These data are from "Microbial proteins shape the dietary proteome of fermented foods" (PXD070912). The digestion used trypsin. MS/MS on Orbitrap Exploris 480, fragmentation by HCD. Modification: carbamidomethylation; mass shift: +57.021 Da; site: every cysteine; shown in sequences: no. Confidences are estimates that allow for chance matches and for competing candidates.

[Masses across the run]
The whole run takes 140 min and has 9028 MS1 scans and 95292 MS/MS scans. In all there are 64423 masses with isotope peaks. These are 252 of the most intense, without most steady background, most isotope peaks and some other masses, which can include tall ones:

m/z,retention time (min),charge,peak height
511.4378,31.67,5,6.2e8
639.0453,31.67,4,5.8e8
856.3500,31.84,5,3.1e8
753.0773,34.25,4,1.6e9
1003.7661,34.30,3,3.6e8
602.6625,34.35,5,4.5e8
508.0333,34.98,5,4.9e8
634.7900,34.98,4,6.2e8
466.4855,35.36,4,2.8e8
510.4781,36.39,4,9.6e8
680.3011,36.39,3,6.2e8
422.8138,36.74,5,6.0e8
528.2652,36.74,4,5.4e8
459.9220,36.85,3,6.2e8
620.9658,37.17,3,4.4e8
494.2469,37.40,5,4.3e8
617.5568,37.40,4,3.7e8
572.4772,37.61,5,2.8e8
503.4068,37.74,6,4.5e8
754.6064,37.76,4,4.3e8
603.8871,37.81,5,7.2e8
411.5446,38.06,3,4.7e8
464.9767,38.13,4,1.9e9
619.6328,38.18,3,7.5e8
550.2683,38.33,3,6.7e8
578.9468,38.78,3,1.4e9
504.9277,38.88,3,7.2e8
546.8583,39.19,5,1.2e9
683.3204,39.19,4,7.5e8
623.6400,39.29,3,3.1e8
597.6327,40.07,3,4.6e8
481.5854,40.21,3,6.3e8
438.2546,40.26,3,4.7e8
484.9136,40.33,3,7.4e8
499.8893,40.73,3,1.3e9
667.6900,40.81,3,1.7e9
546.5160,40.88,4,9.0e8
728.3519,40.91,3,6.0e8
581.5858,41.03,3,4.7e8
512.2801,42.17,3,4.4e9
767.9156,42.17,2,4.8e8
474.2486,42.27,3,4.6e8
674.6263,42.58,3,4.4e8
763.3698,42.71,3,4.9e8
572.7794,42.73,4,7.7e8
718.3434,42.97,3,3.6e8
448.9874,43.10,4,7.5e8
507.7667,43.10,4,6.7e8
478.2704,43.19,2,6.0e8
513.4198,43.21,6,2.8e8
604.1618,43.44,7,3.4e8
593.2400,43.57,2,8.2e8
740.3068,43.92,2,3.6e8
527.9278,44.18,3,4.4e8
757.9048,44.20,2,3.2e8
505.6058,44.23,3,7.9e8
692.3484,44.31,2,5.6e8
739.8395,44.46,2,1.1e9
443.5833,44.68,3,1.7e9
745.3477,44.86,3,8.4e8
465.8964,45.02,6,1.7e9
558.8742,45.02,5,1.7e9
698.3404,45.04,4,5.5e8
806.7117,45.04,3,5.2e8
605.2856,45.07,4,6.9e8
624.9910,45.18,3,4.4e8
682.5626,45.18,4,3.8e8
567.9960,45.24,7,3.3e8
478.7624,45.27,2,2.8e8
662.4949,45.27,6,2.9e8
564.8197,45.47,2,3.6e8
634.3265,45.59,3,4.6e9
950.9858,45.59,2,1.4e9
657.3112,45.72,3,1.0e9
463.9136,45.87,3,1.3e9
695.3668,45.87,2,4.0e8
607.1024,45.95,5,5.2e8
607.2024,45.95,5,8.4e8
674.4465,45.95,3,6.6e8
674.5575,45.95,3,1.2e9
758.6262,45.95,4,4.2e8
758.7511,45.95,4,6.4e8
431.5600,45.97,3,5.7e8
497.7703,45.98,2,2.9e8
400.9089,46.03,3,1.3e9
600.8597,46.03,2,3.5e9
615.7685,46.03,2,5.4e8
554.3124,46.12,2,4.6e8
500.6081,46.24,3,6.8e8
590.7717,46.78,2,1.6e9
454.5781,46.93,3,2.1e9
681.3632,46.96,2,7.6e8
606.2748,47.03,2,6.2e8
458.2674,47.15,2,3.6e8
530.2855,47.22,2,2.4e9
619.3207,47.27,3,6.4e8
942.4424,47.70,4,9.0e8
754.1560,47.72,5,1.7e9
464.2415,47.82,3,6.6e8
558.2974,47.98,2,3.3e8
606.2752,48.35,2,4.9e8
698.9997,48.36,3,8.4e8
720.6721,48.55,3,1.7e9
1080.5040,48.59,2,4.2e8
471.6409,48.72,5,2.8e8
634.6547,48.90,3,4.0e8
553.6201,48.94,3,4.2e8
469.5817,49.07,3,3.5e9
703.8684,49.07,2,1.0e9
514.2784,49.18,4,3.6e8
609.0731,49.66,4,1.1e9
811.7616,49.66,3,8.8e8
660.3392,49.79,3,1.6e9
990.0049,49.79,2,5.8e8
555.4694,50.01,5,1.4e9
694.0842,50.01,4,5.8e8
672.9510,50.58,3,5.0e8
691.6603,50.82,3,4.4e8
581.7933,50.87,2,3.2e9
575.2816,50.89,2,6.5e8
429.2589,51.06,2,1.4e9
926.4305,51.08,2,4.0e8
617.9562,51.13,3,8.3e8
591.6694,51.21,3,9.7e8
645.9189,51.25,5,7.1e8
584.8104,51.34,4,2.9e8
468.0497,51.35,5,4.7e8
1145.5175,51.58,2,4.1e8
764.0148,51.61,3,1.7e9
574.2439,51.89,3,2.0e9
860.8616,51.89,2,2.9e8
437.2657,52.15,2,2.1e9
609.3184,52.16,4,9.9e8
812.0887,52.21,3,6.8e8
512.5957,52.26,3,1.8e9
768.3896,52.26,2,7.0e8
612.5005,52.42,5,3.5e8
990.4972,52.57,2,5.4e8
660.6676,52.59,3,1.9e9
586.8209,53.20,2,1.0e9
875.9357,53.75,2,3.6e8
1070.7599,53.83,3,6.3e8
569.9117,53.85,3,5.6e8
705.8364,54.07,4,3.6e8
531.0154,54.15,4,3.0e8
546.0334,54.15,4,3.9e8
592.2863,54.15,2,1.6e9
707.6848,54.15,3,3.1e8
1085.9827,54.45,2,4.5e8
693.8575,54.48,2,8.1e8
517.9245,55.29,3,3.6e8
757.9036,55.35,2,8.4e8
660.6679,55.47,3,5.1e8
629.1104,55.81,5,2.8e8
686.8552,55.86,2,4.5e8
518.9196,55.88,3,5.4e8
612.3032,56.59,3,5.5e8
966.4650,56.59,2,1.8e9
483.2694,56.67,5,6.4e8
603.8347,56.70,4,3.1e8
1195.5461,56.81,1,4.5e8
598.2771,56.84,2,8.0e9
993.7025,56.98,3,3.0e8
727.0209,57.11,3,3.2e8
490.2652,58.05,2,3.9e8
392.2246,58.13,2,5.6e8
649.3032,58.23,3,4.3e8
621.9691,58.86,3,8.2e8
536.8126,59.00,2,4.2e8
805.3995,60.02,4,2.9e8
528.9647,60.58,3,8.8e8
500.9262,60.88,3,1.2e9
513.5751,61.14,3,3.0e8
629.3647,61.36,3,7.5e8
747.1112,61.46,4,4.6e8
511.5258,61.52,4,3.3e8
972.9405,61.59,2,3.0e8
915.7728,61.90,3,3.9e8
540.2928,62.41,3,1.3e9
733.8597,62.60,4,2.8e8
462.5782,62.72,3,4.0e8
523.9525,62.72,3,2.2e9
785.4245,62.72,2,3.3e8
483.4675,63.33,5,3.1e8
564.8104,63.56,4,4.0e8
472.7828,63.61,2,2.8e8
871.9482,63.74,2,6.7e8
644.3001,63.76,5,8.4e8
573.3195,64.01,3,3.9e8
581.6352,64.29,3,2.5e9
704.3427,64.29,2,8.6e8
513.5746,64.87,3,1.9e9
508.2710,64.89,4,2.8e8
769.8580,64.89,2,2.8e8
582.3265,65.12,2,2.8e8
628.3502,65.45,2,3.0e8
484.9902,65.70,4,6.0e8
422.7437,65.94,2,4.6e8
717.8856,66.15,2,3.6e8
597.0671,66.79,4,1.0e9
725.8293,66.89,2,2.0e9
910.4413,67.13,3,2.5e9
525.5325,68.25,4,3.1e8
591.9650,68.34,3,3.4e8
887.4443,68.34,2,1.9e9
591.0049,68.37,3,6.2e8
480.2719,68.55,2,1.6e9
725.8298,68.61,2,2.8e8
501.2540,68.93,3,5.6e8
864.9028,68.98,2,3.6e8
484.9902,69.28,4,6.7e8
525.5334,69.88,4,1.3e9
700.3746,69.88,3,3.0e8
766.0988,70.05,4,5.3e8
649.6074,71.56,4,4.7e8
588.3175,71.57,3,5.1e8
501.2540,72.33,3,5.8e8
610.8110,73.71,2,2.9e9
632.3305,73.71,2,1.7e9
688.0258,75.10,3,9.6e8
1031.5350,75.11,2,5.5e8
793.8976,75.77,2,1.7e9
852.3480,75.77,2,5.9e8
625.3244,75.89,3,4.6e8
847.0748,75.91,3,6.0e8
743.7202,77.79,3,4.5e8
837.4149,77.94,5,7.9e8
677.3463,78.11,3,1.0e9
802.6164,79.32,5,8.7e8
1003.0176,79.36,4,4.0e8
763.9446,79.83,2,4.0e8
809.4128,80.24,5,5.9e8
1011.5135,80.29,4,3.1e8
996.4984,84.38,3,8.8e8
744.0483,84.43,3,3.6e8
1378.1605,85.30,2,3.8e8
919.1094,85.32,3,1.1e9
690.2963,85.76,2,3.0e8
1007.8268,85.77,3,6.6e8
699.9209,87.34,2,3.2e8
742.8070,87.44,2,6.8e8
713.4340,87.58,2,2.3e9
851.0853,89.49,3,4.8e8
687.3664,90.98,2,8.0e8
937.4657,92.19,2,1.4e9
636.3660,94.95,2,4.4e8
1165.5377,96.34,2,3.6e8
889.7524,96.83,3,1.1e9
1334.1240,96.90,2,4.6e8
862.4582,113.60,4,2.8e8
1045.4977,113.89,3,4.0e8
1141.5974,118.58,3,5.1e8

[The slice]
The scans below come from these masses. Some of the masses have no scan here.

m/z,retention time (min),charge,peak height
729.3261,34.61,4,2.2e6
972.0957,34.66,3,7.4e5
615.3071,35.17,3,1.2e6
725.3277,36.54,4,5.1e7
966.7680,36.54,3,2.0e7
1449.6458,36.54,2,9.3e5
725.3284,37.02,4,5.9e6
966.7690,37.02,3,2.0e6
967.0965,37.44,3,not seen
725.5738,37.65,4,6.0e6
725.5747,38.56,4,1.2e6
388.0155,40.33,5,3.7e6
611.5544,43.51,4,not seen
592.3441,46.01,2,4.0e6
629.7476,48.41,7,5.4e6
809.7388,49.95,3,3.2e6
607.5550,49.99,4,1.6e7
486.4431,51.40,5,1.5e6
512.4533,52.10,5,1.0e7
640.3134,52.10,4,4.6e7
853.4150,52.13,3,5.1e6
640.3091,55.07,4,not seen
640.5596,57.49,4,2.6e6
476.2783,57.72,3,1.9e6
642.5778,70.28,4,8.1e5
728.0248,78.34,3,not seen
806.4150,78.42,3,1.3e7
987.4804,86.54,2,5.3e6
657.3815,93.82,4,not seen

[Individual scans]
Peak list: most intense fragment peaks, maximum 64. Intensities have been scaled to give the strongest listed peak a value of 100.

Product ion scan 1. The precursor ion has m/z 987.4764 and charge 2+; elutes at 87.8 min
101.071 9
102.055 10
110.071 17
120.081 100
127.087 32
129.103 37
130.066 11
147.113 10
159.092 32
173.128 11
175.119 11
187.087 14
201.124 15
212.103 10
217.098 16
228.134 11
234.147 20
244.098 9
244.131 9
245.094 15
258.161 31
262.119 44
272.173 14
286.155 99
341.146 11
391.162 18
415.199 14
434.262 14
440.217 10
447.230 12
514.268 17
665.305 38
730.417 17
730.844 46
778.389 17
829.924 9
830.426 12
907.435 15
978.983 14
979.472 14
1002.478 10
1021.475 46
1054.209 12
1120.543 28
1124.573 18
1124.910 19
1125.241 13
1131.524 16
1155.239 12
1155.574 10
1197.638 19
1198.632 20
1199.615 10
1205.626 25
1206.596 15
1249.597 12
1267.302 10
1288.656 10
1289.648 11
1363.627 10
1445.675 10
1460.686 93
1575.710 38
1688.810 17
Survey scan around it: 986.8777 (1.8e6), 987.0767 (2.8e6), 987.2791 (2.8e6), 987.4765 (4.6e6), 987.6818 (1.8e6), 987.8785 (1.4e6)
Match: VWLDPNEVNEISMANSR
ID confidence: very high, 99%
Annotated peaks:
175.119 → y1
447.230 → y4
665.305 → y6
778.389 → y7
907.435 → y8
1021.475 → y9
1120.543 → y10
1249.597 → y11
1363.627 → y12
1460.686 → y13
730.844 → y13²⁺
1575.710 → y14
286.155 → b2
514.268 → b4
258.161 → a2
173.128 → internal IS-CO
201.124 → internal IS
212.103 → internal PN
341.146 → internal PNE
415.199 → internal WLD
440.217 → internal LDPN
102.055 → immonium E
159.092 → immonium W

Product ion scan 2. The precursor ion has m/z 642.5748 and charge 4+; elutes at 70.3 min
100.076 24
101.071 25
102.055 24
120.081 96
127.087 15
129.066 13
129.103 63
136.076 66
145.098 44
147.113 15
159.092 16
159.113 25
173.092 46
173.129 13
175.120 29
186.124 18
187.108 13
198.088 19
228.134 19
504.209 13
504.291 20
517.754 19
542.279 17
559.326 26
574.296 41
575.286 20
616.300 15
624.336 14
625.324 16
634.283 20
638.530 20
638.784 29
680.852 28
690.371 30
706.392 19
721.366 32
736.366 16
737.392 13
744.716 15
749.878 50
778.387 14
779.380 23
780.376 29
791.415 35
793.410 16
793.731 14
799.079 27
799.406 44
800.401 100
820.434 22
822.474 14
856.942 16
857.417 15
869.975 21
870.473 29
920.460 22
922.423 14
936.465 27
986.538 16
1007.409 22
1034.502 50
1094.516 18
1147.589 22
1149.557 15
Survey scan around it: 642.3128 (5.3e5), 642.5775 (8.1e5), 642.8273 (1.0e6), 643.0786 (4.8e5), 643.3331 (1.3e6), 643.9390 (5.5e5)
Match: ATYTLRDDGTINVLNETWSGGKR
ID confidence: very high, 99%
Annotated peaks:
175.120 → y1
504.291 → y5
690.371 → y6
791.415 → y7
920.460 → y8
1034.502 → y9
517.754 → y9²⁺
1147.589 → y10
574.296 → y10²⁺
680.852 → y12²⁺
737.392 → y13²⁺
744.716 → y20³⁺
799.079 → y21³⁺
173.092 → b2
706.392 → b6
1094.516 → b10
145.098 → a2
504.209 → internal ETWS
102.055 → immonium E
136.076 → immonium Y
159.092 → immonium W

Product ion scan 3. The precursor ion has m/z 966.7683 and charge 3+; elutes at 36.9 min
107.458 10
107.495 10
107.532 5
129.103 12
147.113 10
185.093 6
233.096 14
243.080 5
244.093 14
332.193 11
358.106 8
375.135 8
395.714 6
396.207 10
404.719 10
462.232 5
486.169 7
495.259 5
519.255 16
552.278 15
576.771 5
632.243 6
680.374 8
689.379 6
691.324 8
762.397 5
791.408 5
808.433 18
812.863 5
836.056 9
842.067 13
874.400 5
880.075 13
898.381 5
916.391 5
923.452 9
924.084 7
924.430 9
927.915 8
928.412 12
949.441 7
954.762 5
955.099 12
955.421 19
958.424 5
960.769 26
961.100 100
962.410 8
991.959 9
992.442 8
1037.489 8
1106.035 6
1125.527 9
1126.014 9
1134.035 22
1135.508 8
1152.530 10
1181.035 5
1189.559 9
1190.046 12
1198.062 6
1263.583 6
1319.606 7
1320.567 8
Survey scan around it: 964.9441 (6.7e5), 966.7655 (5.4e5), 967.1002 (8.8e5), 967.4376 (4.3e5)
Match: EMDQQGNLKTENETQDNDQKGYGGAK
ID confidence: very high, 99%
Annotated peaks:
147.113 → y1
332.193 → y4
495.259 → y5
552.278 → y6
680.374 → y7
808.433 → y8
404.719 → y8²⁺
923.452 → y9
462.232 → y9²⁺
1037.489 → y10
519.255 → y10²⁺
1152.530 → y11
576.771 → y11²⁺
691.324 → y13²⁺
812.863 → y15²⁺
927.915 → y17²⁺
991.959 → y18²⁺
1134.035 → y21²⁺
1198.062 → y22²⁺
1319.606 → y24²⁺
880.075 → y24³⁺
632.243 → b5
916.391 → b8
129.103 → y1-H2O
791.408 → y8-NH3
396.207 → y8-NH3²⁺
1135.508 → y11-NH3
1125.527 → y21-NH3²⁺
1189.559 → y22-NH3²⁺
243.080 → b2-H2O
358.106 → b3-H2O
486.169 → b4-H2O
898.381 → b8-H2O
233.096 → a2
960.769 → precursor-H2O³⁺
961.100 → precursor-NH3³⁺
244.093 → internal DQ
375.135 → internal MDQ
928.412 → y17²⁺ 13C

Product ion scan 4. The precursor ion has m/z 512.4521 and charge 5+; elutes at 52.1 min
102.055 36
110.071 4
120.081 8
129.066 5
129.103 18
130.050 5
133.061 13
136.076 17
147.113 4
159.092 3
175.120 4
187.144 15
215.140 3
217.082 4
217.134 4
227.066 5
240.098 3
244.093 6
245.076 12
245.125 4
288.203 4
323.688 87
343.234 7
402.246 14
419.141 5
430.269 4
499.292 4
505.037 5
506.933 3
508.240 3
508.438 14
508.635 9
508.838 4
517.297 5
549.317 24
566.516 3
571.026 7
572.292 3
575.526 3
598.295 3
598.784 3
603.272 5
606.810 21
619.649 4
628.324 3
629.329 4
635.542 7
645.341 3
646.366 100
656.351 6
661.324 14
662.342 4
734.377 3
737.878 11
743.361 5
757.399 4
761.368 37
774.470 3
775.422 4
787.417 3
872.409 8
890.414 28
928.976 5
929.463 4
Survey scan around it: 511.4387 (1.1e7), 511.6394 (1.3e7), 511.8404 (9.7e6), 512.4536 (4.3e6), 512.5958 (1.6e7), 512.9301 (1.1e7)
Match: DQNSEKPGEVYVPRDENFGHLK
ID confidence: high, 90%
Annotated peaks:
147.113 → y1
606.810 → y10²⁺
656.351 → y11²⁺
737.878 → y12²⁺
787.417 → y13²⁺
928.976 → y16²⁺
619.649 → y16³⁺
662.342 → y17³⁺
734.377 → y19³⁺
244.093 → b2
129.103 → y1-H2O
598.295 → y10-NH3²⁺
227.066 → b2-NH3
102.055 → immonium E
110.071 → immonium H
120.081 → immonium F
136.076 → immonium Y
Another precursor seems to contribute: KTISSEDEPFNLR, 3+, precursor 512.60. Ions: y1 175.120, y2 288.203, b3 343.234, y3 402.246, b4 430.269, b5 517.297, y4 549.317, y5 646.366, b7 761.368, b8 890.414

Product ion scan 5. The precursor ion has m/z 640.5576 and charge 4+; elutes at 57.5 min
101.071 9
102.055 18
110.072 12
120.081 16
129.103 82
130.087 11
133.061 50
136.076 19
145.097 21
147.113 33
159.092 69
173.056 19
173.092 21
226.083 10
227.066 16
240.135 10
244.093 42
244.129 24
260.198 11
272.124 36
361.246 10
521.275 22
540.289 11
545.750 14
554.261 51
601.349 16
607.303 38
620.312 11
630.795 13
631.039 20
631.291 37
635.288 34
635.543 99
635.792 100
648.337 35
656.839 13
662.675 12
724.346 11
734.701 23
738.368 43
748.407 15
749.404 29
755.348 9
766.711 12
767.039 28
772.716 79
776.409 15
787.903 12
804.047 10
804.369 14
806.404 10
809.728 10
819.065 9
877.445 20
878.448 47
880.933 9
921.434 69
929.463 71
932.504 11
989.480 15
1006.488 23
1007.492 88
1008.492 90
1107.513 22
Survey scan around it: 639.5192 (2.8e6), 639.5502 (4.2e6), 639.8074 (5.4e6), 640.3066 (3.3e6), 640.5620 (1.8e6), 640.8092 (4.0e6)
Compared with scan 4, this peptide measures about 0.98 Da heavier. Shared peaks include that scan's b2 and y1. Shifted by that mass, divided by the ion's charge: scan 4's y10²⁺ to 607.303, y11²⁺ to 656.839, y12²⁺ to 738.368, y13²⁺ to 787.903, y16²⁺ to 929.463.
Match: DQNSEKPGEVYVPRDEN(+0.98)FGHLK
ID confidence: high, 95%
Annotated peaks:
147.113 → y1
260.198 → y2
601.349 → y5
607.303 → y10²⁺
656.839 → y11²⁺
738.368 → y12²⁺
787.903 → y13²⁺
880.933 → y15²⁺
929.463 → y16²⁺
662.675 → y17³⁺
734.701 → y19³⁺
772.716 → y20³⁺
244.093 → b2
129.103 → y1-H2O
130.087 → y1-NH3
226.083 → b2-H2O
227.066 → b2-NH3
101.071 → immonium Q
102.055 → immonium E
110.072 → immonium H
120.081 → immonium F
136.076 → immonium Y

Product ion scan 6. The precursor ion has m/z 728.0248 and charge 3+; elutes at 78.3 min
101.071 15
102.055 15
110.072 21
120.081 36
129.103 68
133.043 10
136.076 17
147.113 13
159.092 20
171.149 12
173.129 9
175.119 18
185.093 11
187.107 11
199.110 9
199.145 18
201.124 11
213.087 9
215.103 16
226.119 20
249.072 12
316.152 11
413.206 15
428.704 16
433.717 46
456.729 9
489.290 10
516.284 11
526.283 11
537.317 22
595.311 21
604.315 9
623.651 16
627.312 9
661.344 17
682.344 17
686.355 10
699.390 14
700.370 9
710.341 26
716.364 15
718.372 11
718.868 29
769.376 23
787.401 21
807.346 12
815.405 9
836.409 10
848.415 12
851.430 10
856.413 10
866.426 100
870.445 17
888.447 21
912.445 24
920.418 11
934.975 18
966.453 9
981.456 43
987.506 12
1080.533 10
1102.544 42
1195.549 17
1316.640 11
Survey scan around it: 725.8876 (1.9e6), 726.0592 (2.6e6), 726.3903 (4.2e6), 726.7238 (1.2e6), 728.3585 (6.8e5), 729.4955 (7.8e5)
Match: DKPDFLATVDVDPSSPTYSK
ID confidence: very high, 99%
Annotated peaks:
147.113 → y1
199.110 → y3²⁺
595.311 → y5
682.344 → y6
769.376 → y7
866.426 → y8
433.717 → y8²⁺
981.456 → y9
1080.533 → y10
1195.549 → y11
716.364 → b6
787.401 → b7
888.447 → b8
1102.544 → b10
1316.640 → b12
129.103 → y1-H2O
848.415 → y8-H2O
912.445 → y17-H2O²⁺
226.119 → b2-H2O
870.445 → b8-H2O
966.453 → b18-NH3²⁺
173.129 → internal TV-CO
185.093 → internal PS
187.107 → internal VD-CO
201.124 → internal TV
213.087 → internal PD
215.103 → internal VD
316.152 → internal TVD
120.081 → immonium F
136.076 → immonium Y

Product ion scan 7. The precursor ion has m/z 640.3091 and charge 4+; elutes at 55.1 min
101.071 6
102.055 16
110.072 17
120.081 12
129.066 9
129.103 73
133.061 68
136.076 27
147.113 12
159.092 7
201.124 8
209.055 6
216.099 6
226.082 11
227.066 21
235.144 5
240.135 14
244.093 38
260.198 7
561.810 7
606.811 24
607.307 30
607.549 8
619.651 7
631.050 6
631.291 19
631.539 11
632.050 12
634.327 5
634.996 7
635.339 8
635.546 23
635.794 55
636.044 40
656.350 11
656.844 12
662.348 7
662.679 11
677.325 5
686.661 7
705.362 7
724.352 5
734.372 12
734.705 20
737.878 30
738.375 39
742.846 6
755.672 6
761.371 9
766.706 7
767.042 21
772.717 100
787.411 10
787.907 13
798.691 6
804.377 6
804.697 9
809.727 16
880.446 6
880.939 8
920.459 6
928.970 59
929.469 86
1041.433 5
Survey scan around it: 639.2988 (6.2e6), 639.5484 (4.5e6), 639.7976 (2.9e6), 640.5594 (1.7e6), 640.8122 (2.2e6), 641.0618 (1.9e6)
Same neutral mass as scan 4, in a different charge state, but 3 min later. The peaks in common include scan 4's y10²⁺, y11²⁺, y12²⁺, y13²⁺, y16²⁺, y16³⁺, y17³⁺ and y19³⁺.
Match: DQNSEKPGEVYVPRDENFGHLK
ID confidence: high, 90%
Annotated peaks:
147.113 → y1
260.198 → y2
606.811 → y10²⁺
656.350 → y11²⁺
737.878 → y12²⁺
787.411 → y13²⁺
880.446 → y15²⁺
928.970 → y16²⁺
619.651 → y16³⁺
662.348 → y17³⁺
705.362 → y18³⁺
734.372 → y19³⁺
244.093 → b2
129.103 → y1-H2O
920.459 → y16-NH3²⁺
226.082 → b2-H2O
227.066 → b2-NH3
216.099 → a2
101.071 → immonium Q
102.055 → immonium E
110.072 → immonium H
120.081 → immonium F
136.076 → immonium Y
662.679 → y17³⁺ 13C
734.705 → y19³⁺ 13C
738.375 → y12²⁺ 13C
787.907 → y13²⁺ 13C
880.939 → y15²⁺ 13C
929.469 → y16²⁺ 13C

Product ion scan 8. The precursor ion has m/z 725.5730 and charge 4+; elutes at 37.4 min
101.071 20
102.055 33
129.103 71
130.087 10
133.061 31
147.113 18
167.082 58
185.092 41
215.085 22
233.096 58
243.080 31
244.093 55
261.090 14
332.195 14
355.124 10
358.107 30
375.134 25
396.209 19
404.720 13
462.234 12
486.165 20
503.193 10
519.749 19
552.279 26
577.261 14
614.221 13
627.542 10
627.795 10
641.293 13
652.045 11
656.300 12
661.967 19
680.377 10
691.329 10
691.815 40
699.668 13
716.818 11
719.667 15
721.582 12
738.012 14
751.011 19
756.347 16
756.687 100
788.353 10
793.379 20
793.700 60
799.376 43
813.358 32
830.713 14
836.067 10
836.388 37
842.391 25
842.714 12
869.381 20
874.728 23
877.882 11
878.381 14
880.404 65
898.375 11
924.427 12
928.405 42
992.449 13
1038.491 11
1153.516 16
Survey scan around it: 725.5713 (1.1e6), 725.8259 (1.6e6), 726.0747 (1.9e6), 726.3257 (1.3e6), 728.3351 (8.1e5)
Against scan 3, this peptide measures about 0.98 Da heavier. Recurring here: that scan's y1, y4, y6, y7, y8²⁺ and y9²⁺. Moved by the same mass, divided by the ion's charge: scan 3's y10 to 1038.491, y10²⁺ to 519.749, y11 to 1153.516, y11²⁺ to 577.261, y13²⁺ to 691.815.
Match: EMDQQGNLKTENETQDN(+0.98)DQKGYGGAK
ID confidence: very high, 98%
Annotated peaks:
147.113 → y1
332.195 → y4
552.279 → y6
680.377 → y7
404.720 → y8²⁺
462.234 → y9²⁺
1038.491 → y10
519.749 → y10²⁺
1153.516 → y11
577.261 → y11²⁺
641.293 → y12²⁺
691.815 → y13²⁺
756.347 → y14²⁺
813.358 → y15²⁺
877.882 → y16²⁺
928.405 → y17²⁺
992.449 → y18²⁺
661.967 → y18³⁺
699.668 → y19³⁺
756.687 → y21³⁺
799.376 → y22³⁺
880.404 → y24³⁺
261.090 → b2
129.103 → y1-H2O
130.087 → y1-NH3
396.209 → y8-NH3²⁺
243.080 → b2-H2O
358.107 → b3-H2O
486.165 → b4-H2O
614.221 → b5-H2O
898.375 → b8-H2O
102.055 → a1
233.096 → a2
244.093 → internal DQ
375.134 → internal MDQ
503.193 → internal MDQQ
101.071 → immonium Q
878.381 → y16²⁺ 13C

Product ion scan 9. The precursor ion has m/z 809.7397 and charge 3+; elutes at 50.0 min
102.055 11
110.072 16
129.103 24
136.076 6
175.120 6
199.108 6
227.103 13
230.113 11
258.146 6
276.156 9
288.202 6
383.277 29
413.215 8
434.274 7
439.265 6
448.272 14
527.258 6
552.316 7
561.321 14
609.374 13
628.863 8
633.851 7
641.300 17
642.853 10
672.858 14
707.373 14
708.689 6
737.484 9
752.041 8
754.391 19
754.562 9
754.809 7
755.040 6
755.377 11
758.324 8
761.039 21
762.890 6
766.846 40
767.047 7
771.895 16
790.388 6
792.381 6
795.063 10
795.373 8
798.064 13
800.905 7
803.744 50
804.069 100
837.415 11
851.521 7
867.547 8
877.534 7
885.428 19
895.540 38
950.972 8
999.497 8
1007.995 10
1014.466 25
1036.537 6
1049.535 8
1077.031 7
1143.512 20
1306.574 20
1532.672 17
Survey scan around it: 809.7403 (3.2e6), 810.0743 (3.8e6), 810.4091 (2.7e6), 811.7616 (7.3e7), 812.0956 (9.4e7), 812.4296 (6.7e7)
Match: RLLPEKGTPEYEEMINNHEK
ID confidence: very high, 99%
Annotated peaks:
276.156 → y2
413.215 → y3
527.258 → y4
641.300 → y5
754.391 → y6
885.428 → y7
1014.466 → y8
1143.512 → y9
1306.574 → y10
1532.672 → y12
766.846 → y12²⁺
383.277 → b3
609.374 → b5
895.540 → b8
448.272 → b8²⁺
561.321 → b10²⁺
642.853 → b11²⁺
707.373 → b12²⁺
771.895 → b13²⁺
837.415 → b14²⁺
950.972 → b16²⁺
1007.995 → b17²⁺
129.103 → y1-H2O
258.146 → y2-H2O
758.324 → y12-NH3²⁺
877.534 → b8-H2O
439.265 → b8-H2O²⁺
552.316 → b10-H2O²⁺
633.851 → b11-H2O²⁺
762.890 → b13-H2O²⁺
867.547 → a8
804.069 → precursor-NH3³⁺
199.108 → internal TP
227.103 → internal PE
102.055 → immonium E
110.072 → immonium H
136.076 → immonium Y

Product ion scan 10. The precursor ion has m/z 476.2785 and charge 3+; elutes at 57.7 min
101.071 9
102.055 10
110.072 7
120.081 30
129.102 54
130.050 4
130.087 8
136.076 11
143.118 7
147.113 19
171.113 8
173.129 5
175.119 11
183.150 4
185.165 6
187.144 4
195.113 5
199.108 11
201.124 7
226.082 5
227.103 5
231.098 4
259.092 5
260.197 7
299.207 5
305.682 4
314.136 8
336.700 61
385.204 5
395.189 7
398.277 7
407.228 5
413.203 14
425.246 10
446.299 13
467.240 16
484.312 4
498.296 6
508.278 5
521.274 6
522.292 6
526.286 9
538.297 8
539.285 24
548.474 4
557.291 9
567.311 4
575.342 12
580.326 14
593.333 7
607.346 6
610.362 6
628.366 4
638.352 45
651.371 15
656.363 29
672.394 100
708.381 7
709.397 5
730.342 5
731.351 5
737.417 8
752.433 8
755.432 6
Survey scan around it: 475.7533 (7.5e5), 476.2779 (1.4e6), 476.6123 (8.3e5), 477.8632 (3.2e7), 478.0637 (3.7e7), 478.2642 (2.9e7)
Match: unassigned

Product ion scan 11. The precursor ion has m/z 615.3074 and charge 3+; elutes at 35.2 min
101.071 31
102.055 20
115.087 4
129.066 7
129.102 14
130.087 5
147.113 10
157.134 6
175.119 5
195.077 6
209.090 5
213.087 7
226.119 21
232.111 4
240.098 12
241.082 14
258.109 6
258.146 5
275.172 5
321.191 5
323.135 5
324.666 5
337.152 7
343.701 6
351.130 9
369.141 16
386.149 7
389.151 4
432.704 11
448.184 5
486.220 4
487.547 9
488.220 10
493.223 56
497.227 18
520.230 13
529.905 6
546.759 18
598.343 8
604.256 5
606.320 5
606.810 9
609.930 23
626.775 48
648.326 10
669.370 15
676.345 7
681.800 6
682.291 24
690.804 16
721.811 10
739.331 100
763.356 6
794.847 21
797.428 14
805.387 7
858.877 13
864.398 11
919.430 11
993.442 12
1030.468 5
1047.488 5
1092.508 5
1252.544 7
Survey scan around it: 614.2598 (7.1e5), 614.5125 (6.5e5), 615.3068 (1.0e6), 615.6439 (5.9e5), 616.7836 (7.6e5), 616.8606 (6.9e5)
Match: ALREQAQQNECQIQK
ID confidence: high, 90%
Annotated peaks:
147.113 → y1
275.172 → y2
676.345 → y5
805.387 → y6
919.430 → y7
1047.488 → y8
669.370 → b6
797.428 → b7
129.102 → y1-H2O
130.087 → y1-NH3
258.146 → y2-NH3
1030.468 → y8-NH3
157.134 → a2
101.071 → immonium Q
102.055 → immonium E

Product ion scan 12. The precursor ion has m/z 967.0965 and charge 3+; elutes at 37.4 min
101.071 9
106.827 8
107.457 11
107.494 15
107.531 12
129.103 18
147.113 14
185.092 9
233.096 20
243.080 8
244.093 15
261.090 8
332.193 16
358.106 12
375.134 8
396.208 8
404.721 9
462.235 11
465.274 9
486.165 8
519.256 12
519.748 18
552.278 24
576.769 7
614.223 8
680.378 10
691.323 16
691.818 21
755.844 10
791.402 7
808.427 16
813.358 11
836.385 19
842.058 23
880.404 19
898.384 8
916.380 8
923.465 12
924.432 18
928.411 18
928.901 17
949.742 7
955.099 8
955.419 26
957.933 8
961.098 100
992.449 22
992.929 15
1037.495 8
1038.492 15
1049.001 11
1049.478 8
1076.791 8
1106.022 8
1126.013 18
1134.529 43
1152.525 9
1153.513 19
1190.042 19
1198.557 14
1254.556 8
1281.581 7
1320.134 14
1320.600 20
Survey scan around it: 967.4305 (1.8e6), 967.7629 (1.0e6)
Match: EMDQQGNLKTEN(+0.98)ETQDNDQKGYGGAK
ID confidence: low, 45%
Also possible: EMDQQGNLKTENETQDN(+0.98)DQKGYGGAK, low, 40%; EMDQQGNLKTENETQ(+0.98)DNDQKGYGGAK, very low, 15%
Localization is not certain.
Annotated peaks (first sequence):
147.113 → y1
332.193 → y4
552.278 → y6
680.378 → y7
808.427 → y8
404.721 → y8²⁺
923.465 → y9
462.235 → y9²⁺
1037.495 → y10
519.256 → y10²⁺
1152.525 → y11
576.769 → y11²⁺
691.323 → y13²⁺
755.844 → y14²⁺
813.358 → y15²⁺
928.411 → y17²⁺
992.449 → y18²⁺
1049.001 → y19²⁺
1106.022 → y20²⁺
1134.529 → y21²⁺
1198.557 → y22²⁺
842.058 → y23³⁺
880.404 → y24³⁺
261.090 → b2
916.380 → b8
129.103 → y1-H2O
791.402 → y8-NH3
396.208 → y8-NH3²⁺
1126.013 → y21-NH3²⁺
1190.042 → y22-NH3²⁺
243.080 → b2-H2O
358.106 → b3-H2O
486.165 → b4-H2O
614.223 → b5-H2O
898.384 → b8-H2O
233.096 → a2
961.098 → precursor-H2O³⁺
244.093 → internal DQ
375.134 → internal MDQ
101.071 → immonium Q

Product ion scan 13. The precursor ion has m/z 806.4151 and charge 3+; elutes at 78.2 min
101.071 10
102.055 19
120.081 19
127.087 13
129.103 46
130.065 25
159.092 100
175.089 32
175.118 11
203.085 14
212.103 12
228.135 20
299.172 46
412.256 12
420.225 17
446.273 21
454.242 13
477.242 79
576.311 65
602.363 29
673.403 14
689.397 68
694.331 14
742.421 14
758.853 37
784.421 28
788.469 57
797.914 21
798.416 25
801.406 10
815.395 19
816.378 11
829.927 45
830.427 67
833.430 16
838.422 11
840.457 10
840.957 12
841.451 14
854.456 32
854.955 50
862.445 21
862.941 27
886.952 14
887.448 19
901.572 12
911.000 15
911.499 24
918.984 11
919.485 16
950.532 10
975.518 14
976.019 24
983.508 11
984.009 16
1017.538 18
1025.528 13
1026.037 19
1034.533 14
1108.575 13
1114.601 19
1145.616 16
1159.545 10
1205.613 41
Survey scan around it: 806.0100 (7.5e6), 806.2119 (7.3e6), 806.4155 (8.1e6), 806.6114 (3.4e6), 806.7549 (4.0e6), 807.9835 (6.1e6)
Match: AMEDAGLQKSQIDEIVLVGGSTR
ID confidence: very high, 99%
Annotated peaks:
175.118 → y1
420.225 → y4
477.242 → y5
576.311 → y6
689.397 → y7
788.469 → y8
1145.616 → y11
950.532 → y18²⁺
203.085 → b2
1159.545 → b11
694.331 → b13²⁺
758.853 → b14²⁺
815.395 → b15²⁺
175.089 → a2
299.172 → internal GLQ
101.071 → immonium Q
102.055 → immonium E

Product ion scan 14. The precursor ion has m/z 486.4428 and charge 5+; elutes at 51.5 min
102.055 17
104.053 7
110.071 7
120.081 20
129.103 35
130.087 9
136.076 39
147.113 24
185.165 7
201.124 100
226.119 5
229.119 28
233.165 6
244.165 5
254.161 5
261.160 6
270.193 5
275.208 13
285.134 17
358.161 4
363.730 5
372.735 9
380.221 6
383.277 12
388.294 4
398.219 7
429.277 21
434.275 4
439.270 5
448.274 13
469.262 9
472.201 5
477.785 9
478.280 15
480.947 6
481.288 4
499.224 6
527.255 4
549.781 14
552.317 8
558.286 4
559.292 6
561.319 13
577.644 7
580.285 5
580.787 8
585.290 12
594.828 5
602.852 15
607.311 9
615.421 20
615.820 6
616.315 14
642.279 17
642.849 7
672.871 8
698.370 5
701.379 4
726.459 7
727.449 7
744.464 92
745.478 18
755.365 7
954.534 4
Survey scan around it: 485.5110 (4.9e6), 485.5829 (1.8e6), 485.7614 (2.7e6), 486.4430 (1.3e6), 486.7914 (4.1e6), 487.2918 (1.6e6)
Relative to scan 9, the neutral mass is about 0.98 Da heavier. The peaks in common include scan 9's b3, b8²⁺, b10²⁺, b11²⁺ and y4. Moved by the same mass: that scan's y5 to 642.279, y6 to 755.365.
Match: RLLPEKGTPEYEEMIN(+0.98)NHEK
ID confidence: moderate, 80%
Also possible: RLLPEKGTPEYEEMINN(+0.98)HEK, very low, 5%
Localization is not certain.
Annotated peaks (first sequence):
147.113 → y1
527.255 → y4
642.279 → y5
755.365 → y6
270.193 → b2
383.277 → b3
448.274 → b8²⁺
561.319 → b10²⁺
642.849 → b11²⁺
129.103 → y1-H2O
130.087 → y1-NH3
499.224 → y8-H2O²⁺
439.270 → b8-H2O²⁺
552.317 → b10-H2O²⁺
698.370 → b12-H2O²⁺
102.055 → immonium E
104.053 → immonium M
110.071 → immonium H
136.076 → immonium Y

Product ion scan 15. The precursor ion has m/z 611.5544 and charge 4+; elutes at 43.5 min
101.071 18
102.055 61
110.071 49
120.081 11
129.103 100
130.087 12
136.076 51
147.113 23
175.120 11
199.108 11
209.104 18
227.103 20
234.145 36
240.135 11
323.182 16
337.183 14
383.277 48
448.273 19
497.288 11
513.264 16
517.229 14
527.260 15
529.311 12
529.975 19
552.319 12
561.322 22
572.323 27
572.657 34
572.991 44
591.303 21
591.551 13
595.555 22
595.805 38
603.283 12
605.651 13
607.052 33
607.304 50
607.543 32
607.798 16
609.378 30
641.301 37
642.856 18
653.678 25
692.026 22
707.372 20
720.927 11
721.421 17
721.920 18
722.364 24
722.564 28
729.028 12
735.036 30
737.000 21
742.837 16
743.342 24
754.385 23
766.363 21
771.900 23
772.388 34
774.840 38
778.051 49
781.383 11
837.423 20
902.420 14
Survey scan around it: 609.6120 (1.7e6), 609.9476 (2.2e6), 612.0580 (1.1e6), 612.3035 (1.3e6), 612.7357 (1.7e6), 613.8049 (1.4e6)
Against scan 9, this peptide measures about 15.99 Da heavier. The peaks in common include that scan's b8²⁺, b10²⁺, b11²⁺, b12²⁺, b13²⁺, y4, y5 and y6. Shifted by that mass, divided by the ion's charge: that scan's y12²⁺ to 774.840.
Match: RLLPEKGTPEYEEM(+15.99)INNHEK
ID confidence: very high, 99%
Annotated peaks:
147.113 → y1
527.260 → y4
641.301 → y5
754.385 → y6
774.840 → y12²⁺
383.277 → b3
609.378 → b5
448.273 → b8²⁺
561.322 → b10²⁺
642.856 → b11²⁺
707.372 → b12²⁺
771.900 → b13²⁺
766.363 → b19³⁺
129.103 → y1-H2O
130.087 → y1-NH3
837.423 → y7-CH4SO
742.837 → y12-CH4SO²⁺
552.319 → b10-H2O²⁺
595.555 → precursor-CH4SO⁴⁺
607.052 → precursor-H2O⁴⁺
607.304 → precursor-NH3⁴⁺
513.264 → internal PEKGT
102.055 → immonium E
110.071 → immonium H
136.076 → immonium Y
595.805 → precursor-CH4SO⁴⁺ 13C
743.342 → y12-CH4SO²⁺ 13C

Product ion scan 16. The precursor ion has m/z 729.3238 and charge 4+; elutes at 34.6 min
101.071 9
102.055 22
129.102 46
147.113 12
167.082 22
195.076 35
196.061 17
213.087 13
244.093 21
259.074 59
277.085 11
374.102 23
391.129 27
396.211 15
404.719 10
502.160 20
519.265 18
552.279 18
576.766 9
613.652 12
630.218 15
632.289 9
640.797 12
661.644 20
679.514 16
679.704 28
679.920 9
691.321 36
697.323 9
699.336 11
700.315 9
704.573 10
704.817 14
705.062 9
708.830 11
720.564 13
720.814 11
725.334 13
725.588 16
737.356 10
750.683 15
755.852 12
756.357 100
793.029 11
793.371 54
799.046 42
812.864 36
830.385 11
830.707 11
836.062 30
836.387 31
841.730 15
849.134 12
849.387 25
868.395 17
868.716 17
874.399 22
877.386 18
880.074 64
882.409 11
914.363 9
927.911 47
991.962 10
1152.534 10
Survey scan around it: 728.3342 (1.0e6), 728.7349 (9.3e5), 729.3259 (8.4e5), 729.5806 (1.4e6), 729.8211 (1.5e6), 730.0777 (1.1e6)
Against scan 3, this peptide measures about 15.98 Da heavier. Recurring here: that scan's y8²⁺, y11, y11²⁺, y13²⁺, y15²⁺, y17²⁺, y18²⁺ and y24³⁺.
Match: EM(+15.99)DQQGNLKTENETQDNDQKGYGGAK
ID confidence: very high, 99%
Annotated peaks:
147.113 → y1
552.279 → y6
404.719 → y8²⁺
1152.534 → y11
576.766 → y11²⁺
640.797 → y12²⁺
691.321 → y13²⁺
755.852 → y14²⁺
812.864 → y15²⁺
877.386 → y16²⁺
927.911 → y17²⁺
991.962 → y18²⁺
661.644 → y18³⁺
699.336 → y19³⁺
737.356 → y20³⁺
756.357 → y21³⁺
799.046 → y22³⁺
841.730 → y23³⁺
880.074 → y24³⁺
277.085 → b2
129.102 → y1-H2O
396.211 → y8-NH3²⁺
632.289 → y12-NH3²⁺
868.395 → y16-H2O²⁺
213.087 → b2-CH4SO
259.074 → b2-H2O
374.102 → b3-H2O
502.160 → b4-H2O
630.218 → b5-H2O
914.363 → b8-H2O
102.055 → a1
244.093 → internal DQ
391.129 → internal M(+15.99)DQ
101.071 → immonium Q

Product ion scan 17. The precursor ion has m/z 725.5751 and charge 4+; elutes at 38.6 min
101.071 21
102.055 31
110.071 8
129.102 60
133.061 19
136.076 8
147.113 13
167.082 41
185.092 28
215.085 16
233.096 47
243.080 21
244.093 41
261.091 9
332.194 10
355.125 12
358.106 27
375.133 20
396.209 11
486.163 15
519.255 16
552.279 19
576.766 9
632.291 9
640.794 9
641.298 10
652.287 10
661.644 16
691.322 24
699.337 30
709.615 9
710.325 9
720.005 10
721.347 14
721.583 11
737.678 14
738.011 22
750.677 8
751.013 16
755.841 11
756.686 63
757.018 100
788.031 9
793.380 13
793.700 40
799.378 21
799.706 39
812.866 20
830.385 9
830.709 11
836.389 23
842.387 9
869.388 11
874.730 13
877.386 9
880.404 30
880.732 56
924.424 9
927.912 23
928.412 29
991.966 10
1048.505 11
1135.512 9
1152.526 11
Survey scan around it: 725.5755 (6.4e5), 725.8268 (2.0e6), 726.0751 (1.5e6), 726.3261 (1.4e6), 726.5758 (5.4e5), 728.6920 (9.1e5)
Match: EMDQQGNLKTENETQDNDQKGYGGAK via the M+1 peak
ID confidence: very low, 35%
Also possible: EMDQQGN(+0.98)LKTENETQDNDQKGYGGAK, very low, 35%; EMDQQ(+0.98)GNLKTENETQDNDQKGYGGAK, very low, 15%; anything else, very low, 15%
Annotated peaks (first sequence):
147.113 → y1
332.194 → y4
552.279 → y6
519.255 → y10²⁺
1152.526 → y11
576.766 → y11²⁺
640.794 → y12²⁺
691.322 → y13²⁺
755.841 → y14²⁺
812.866 → y15²⁺
877.386 → y16²⁺
927.912 → y17²⁺
991.966 → y18²⁺
661.644 → y18³⁺
1048.505 → y19²⁺
699.337 → y19³⁺
261.091 → b2
129.102 → y1-H2O
396.209 → y8-NH3²⁺
1135.512 → y11-NH3
632.291 → y12-NH3²⁺
243.080 → b2-H2O
358.106 → b3-H2O
486.163 → b4-H2O
102.055 → a1
233.096 → a2
375.133 → internal MDQ
101.071 → immonium Q
136.076 → immonium Y
641.298 → y12²⁺ 13C
928.412 → y17²⁺ 13C

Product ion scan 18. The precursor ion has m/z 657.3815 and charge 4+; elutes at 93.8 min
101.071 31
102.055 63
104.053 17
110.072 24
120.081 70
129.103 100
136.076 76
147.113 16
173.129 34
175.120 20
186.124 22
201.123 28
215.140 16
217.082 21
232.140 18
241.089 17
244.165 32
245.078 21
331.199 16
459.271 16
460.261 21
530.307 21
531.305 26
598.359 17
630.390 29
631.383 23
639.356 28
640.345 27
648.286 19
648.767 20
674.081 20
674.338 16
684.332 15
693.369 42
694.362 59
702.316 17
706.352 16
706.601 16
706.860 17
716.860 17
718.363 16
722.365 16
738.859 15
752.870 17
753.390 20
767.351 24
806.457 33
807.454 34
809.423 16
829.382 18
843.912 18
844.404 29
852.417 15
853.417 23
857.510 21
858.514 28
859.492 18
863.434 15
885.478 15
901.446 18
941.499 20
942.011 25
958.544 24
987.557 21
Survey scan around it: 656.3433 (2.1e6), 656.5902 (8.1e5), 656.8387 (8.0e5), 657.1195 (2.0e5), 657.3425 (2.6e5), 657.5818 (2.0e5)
Match: KLQDILPSIIHQLGPDNLENLKK
ID confidence: very low, 30%
Also possible: anything else, moderate, 70%
Annotated peaks:
147.113 → y1
631.383 → y5
858.514 → y7
958.544 → y17²⁺
639.356 → y17³⁺
598.359 → b5
942.011 → b17²⁺
129.103 → y1-H2O
101.071 → immonium Q
102.055 → immonium E
110.072 → immonium H
Another precursor seems to contribute: KNAMFVPHYNLNANSIIYALNGR, 4+, precursor 655.84. Ions: y1 175.120, y2 232.140, y4 459.271, y5 530.307, y6 693.369, y7 806.457

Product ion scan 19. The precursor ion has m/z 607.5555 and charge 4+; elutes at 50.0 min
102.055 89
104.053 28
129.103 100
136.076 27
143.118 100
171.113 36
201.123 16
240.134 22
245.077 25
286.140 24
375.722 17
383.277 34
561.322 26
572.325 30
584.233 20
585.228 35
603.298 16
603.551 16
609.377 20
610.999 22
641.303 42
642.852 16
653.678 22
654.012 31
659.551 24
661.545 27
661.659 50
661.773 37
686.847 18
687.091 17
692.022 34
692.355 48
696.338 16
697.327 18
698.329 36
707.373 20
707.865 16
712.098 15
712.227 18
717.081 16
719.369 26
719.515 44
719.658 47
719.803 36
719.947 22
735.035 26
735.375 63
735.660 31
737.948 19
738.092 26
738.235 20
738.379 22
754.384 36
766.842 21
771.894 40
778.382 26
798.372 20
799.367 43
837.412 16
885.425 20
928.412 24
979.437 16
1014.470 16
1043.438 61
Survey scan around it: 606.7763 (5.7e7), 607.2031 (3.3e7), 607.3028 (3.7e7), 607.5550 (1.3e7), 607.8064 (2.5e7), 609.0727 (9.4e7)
Same neutral mass as scan 9, in a different charge state and at about the same time. The peaks in common include scan 9's b12²⁺, b13²⁺, b14²⁺, y5, y6, y7, y8 and y12²⁺.
Match: RLLPEKGTPEYEEMINNHEK
ID confidence: high, 90%
Annotated peaks:
641.303 → y5
754.384 → y6
885.425 → y7
1014.470 → y8
766.842 → y12²⁺
383.277 → b3
609.377 → b5
561.322 → b10²⁺
642.852 → b11²⁺
707.373 → b12²⁺
771.894 → b13²⁺
837.412 → b14²⁺
129.103 → y1-H2O
603.298 → precursor-NH3⁴⁺
102.055 → immonium E
104.053 → immonium M
136.076 → immonium Y
603.551 → precursor-NH3⁴⁺ 13C

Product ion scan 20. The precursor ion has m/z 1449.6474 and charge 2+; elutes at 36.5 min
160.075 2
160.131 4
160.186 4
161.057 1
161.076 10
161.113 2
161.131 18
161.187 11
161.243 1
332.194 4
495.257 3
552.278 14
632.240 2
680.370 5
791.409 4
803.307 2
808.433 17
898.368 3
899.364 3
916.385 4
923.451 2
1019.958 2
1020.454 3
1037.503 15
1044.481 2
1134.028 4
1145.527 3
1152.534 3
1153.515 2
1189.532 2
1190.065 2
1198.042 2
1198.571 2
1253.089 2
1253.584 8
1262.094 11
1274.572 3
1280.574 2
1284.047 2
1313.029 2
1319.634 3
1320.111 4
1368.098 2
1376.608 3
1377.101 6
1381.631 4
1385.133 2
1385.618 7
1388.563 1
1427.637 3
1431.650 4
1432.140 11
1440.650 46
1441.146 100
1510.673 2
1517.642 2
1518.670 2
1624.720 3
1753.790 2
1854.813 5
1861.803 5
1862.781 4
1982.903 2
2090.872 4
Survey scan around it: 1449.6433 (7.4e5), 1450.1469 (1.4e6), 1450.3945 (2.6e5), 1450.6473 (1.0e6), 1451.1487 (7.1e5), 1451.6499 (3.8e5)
The same neutral mass as scan 3, at another charge and at about the same time. Recurring here: scan 3's y6, y7, y8, y9, y10, y11, y21²⁺ and y22²⁺.
Match: EMDQQGNLKTENETQDNDQKGYGGAK
ID confidence: very high, 99%
Annotated peaks:
332.194 → y4
495.257 → y5
552.278 → y6
680.370 → y7
808.433 → y8
923.451 → y9
1037.503 → y10
1152.534 → y11
1280.574 → y12
1381.631 → y13
1510.673 → y14
1624.720 → y15
1753.790 → y16
1854.813 → y17
1982.903 → y18
1134.028 → y21²⁺
1198.042 → y22²⁺
1262.094 → y23²⁺
1385.133 → y25²⁺
632.240 → b5
803.307 → b7
916.385 → b8
1044.481 → b9
1145.527 → b10
1274.572 → b11
1517.642 → b13
1861.803 → b16
2090.872 → b18
1284.047 → b22²⁺
1376.608 → b25²⁺
791.409 → y8-NH3
1189.532 → y22-NH3²⁺
1253.089 → y23-H2O²⁺
1253.584 → y23-NH3²⁺
898.368 → b8-H2O
899.364 → b8-NH3
1368.098 → b25-NH3²⁺
1440.650 → precursor-H2O²⁺
1441.146 → precursor-NH3²⁺
1377.101 → b25²⁺ 13C

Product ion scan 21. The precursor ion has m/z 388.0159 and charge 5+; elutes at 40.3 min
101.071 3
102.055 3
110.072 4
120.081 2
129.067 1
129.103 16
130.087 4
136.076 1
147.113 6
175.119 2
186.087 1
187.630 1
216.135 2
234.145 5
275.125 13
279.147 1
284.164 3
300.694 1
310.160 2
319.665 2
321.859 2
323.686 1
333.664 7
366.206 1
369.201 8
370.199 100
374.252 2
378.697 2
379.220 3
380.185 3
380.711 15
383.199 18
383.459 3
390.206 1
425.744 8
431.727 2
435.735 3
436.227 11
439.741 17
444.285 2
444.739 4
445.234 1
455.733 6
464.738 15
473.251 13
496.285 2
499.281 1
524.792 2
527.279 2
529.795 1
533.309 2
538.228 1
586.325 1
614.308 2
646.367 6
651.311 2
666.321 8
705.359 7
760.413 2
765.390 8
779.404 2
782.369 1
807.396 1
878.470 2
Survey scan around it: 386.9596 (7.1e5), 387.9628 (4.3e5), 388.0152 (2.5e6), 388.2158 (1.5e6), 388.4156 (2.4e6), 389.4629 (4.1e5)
Match: VKEGDHVIIGQCRPLSK
ID confidence: moderate, 70%
Also possible: VKEGDHVIIGQCRPISK, very low, 25%
The I/L forms fit the peaks equally well.
Annotated peaks (first sequence):
147.113 → y1
234.145 → y2
444.285 → y4
300.694 → y5²⁺
760.413 → y6
380.711 → y6²⁺
444.739 → y7²⁺
473.251 → y8²⁺
529.795 → y9²⁺
586.325 → y10²⁺
527.279 → y14³⁺
666.321 → b6
333.664 → b6²⁺
765.390 → b7
383.199 → b7²⁺
878.470 → b8
439.741 → b8²⁺
496.285 → b9²⁺
524.792 → b10²⁺
129.103 → y1-H2O
130.087 → y1-NH3
216.135 → y2-H2O
435.735 → y7-H2O²⁺
436.227 → y7-NH3²⁺
464.738 → y8-NH3²⁺
186.087 → internal GQ
101.071 → immonium Q
102.055 → immonium E
110.072 → immonium H

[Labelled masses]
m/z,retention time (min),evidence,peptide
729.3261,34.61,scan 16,EM(+15.99)DQQGNLKTENETQDNDQKGYGGAK
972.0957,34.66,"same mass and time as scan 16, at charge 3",EM(+15.99)DQQGNLKTENETQDNDQKGYGGAK
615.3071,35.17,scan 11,ALREQAQQNECQIQK
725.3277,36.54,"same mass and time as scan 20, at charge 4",EMDQQGNLKTENETQDNDQKGYGGAK
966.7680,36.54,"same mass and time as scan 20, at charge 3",EMDQQGNLKTENETQDNDQKGYGGAK
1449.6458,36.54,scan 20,EMDQQGNLKTENETQDNDQKGYGGAK
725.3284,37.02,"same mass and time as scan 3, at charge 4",EMDQQGNLKTENETQDNDQKGYGGAK
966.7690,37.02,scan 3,EMDQQGNLKTENETQDNDQKGYGGAK
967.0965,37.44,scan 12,EMDQQGNLKTEN(+0.98)ETQDNDQKGYGGAK (site uncertain)
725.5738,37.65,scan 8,EMDQQGNLKTENETQDN(+0.98)DQKGYGGAK
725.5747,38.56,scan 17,EMDQQGNLKTENETQDNDQKGYGGAK via the M+1 peak (modification uncertain)
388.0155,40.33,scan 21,VKEGDHVIIGQCRPLSK (I or L uncertain)
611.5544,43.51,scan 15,RLLPEKGTPEYEEM(+15.99)INNHEK
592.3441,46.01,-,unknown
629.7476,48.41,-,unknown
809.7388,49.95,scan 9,RLLPEKGTPEYEEMINNHEK
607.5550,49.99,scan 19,RLLPEKGTPEYEEMINNHEK
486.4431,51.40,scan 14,RLLPEKGTPEYEEMIN(+0.98)NHEK (site uncertain)
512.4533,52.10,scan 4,DQNSEKPGEVYVPRDENFGHLK
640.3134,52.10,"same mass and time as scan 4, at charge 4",DQNSEKPGEVYVPRDENFGHLK
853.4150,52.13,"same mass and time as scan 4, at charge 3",DQNSEKPGEVYVPRDENFGHLK
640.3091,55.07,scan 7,DQNSEKPGEVYVPRDENFGHLK
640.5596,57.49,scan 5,DQNSEKPGEVYVPRDEN(+0.98)FGHLK
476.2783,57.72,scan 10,unknown
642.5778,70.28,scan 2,ATYTLRDDGTINVLNETWSGGKR
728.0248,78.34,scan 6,DKPDFLATVDVDPSSPTYSK
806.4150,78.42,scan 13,AMEDAGLQKSQIDEIVLVGGSTR
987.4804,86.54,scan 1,VWLDPNEVNEISMANSR
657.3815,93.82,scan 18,KLQDILPSIIHQLGPDNLENLKK (only a guess)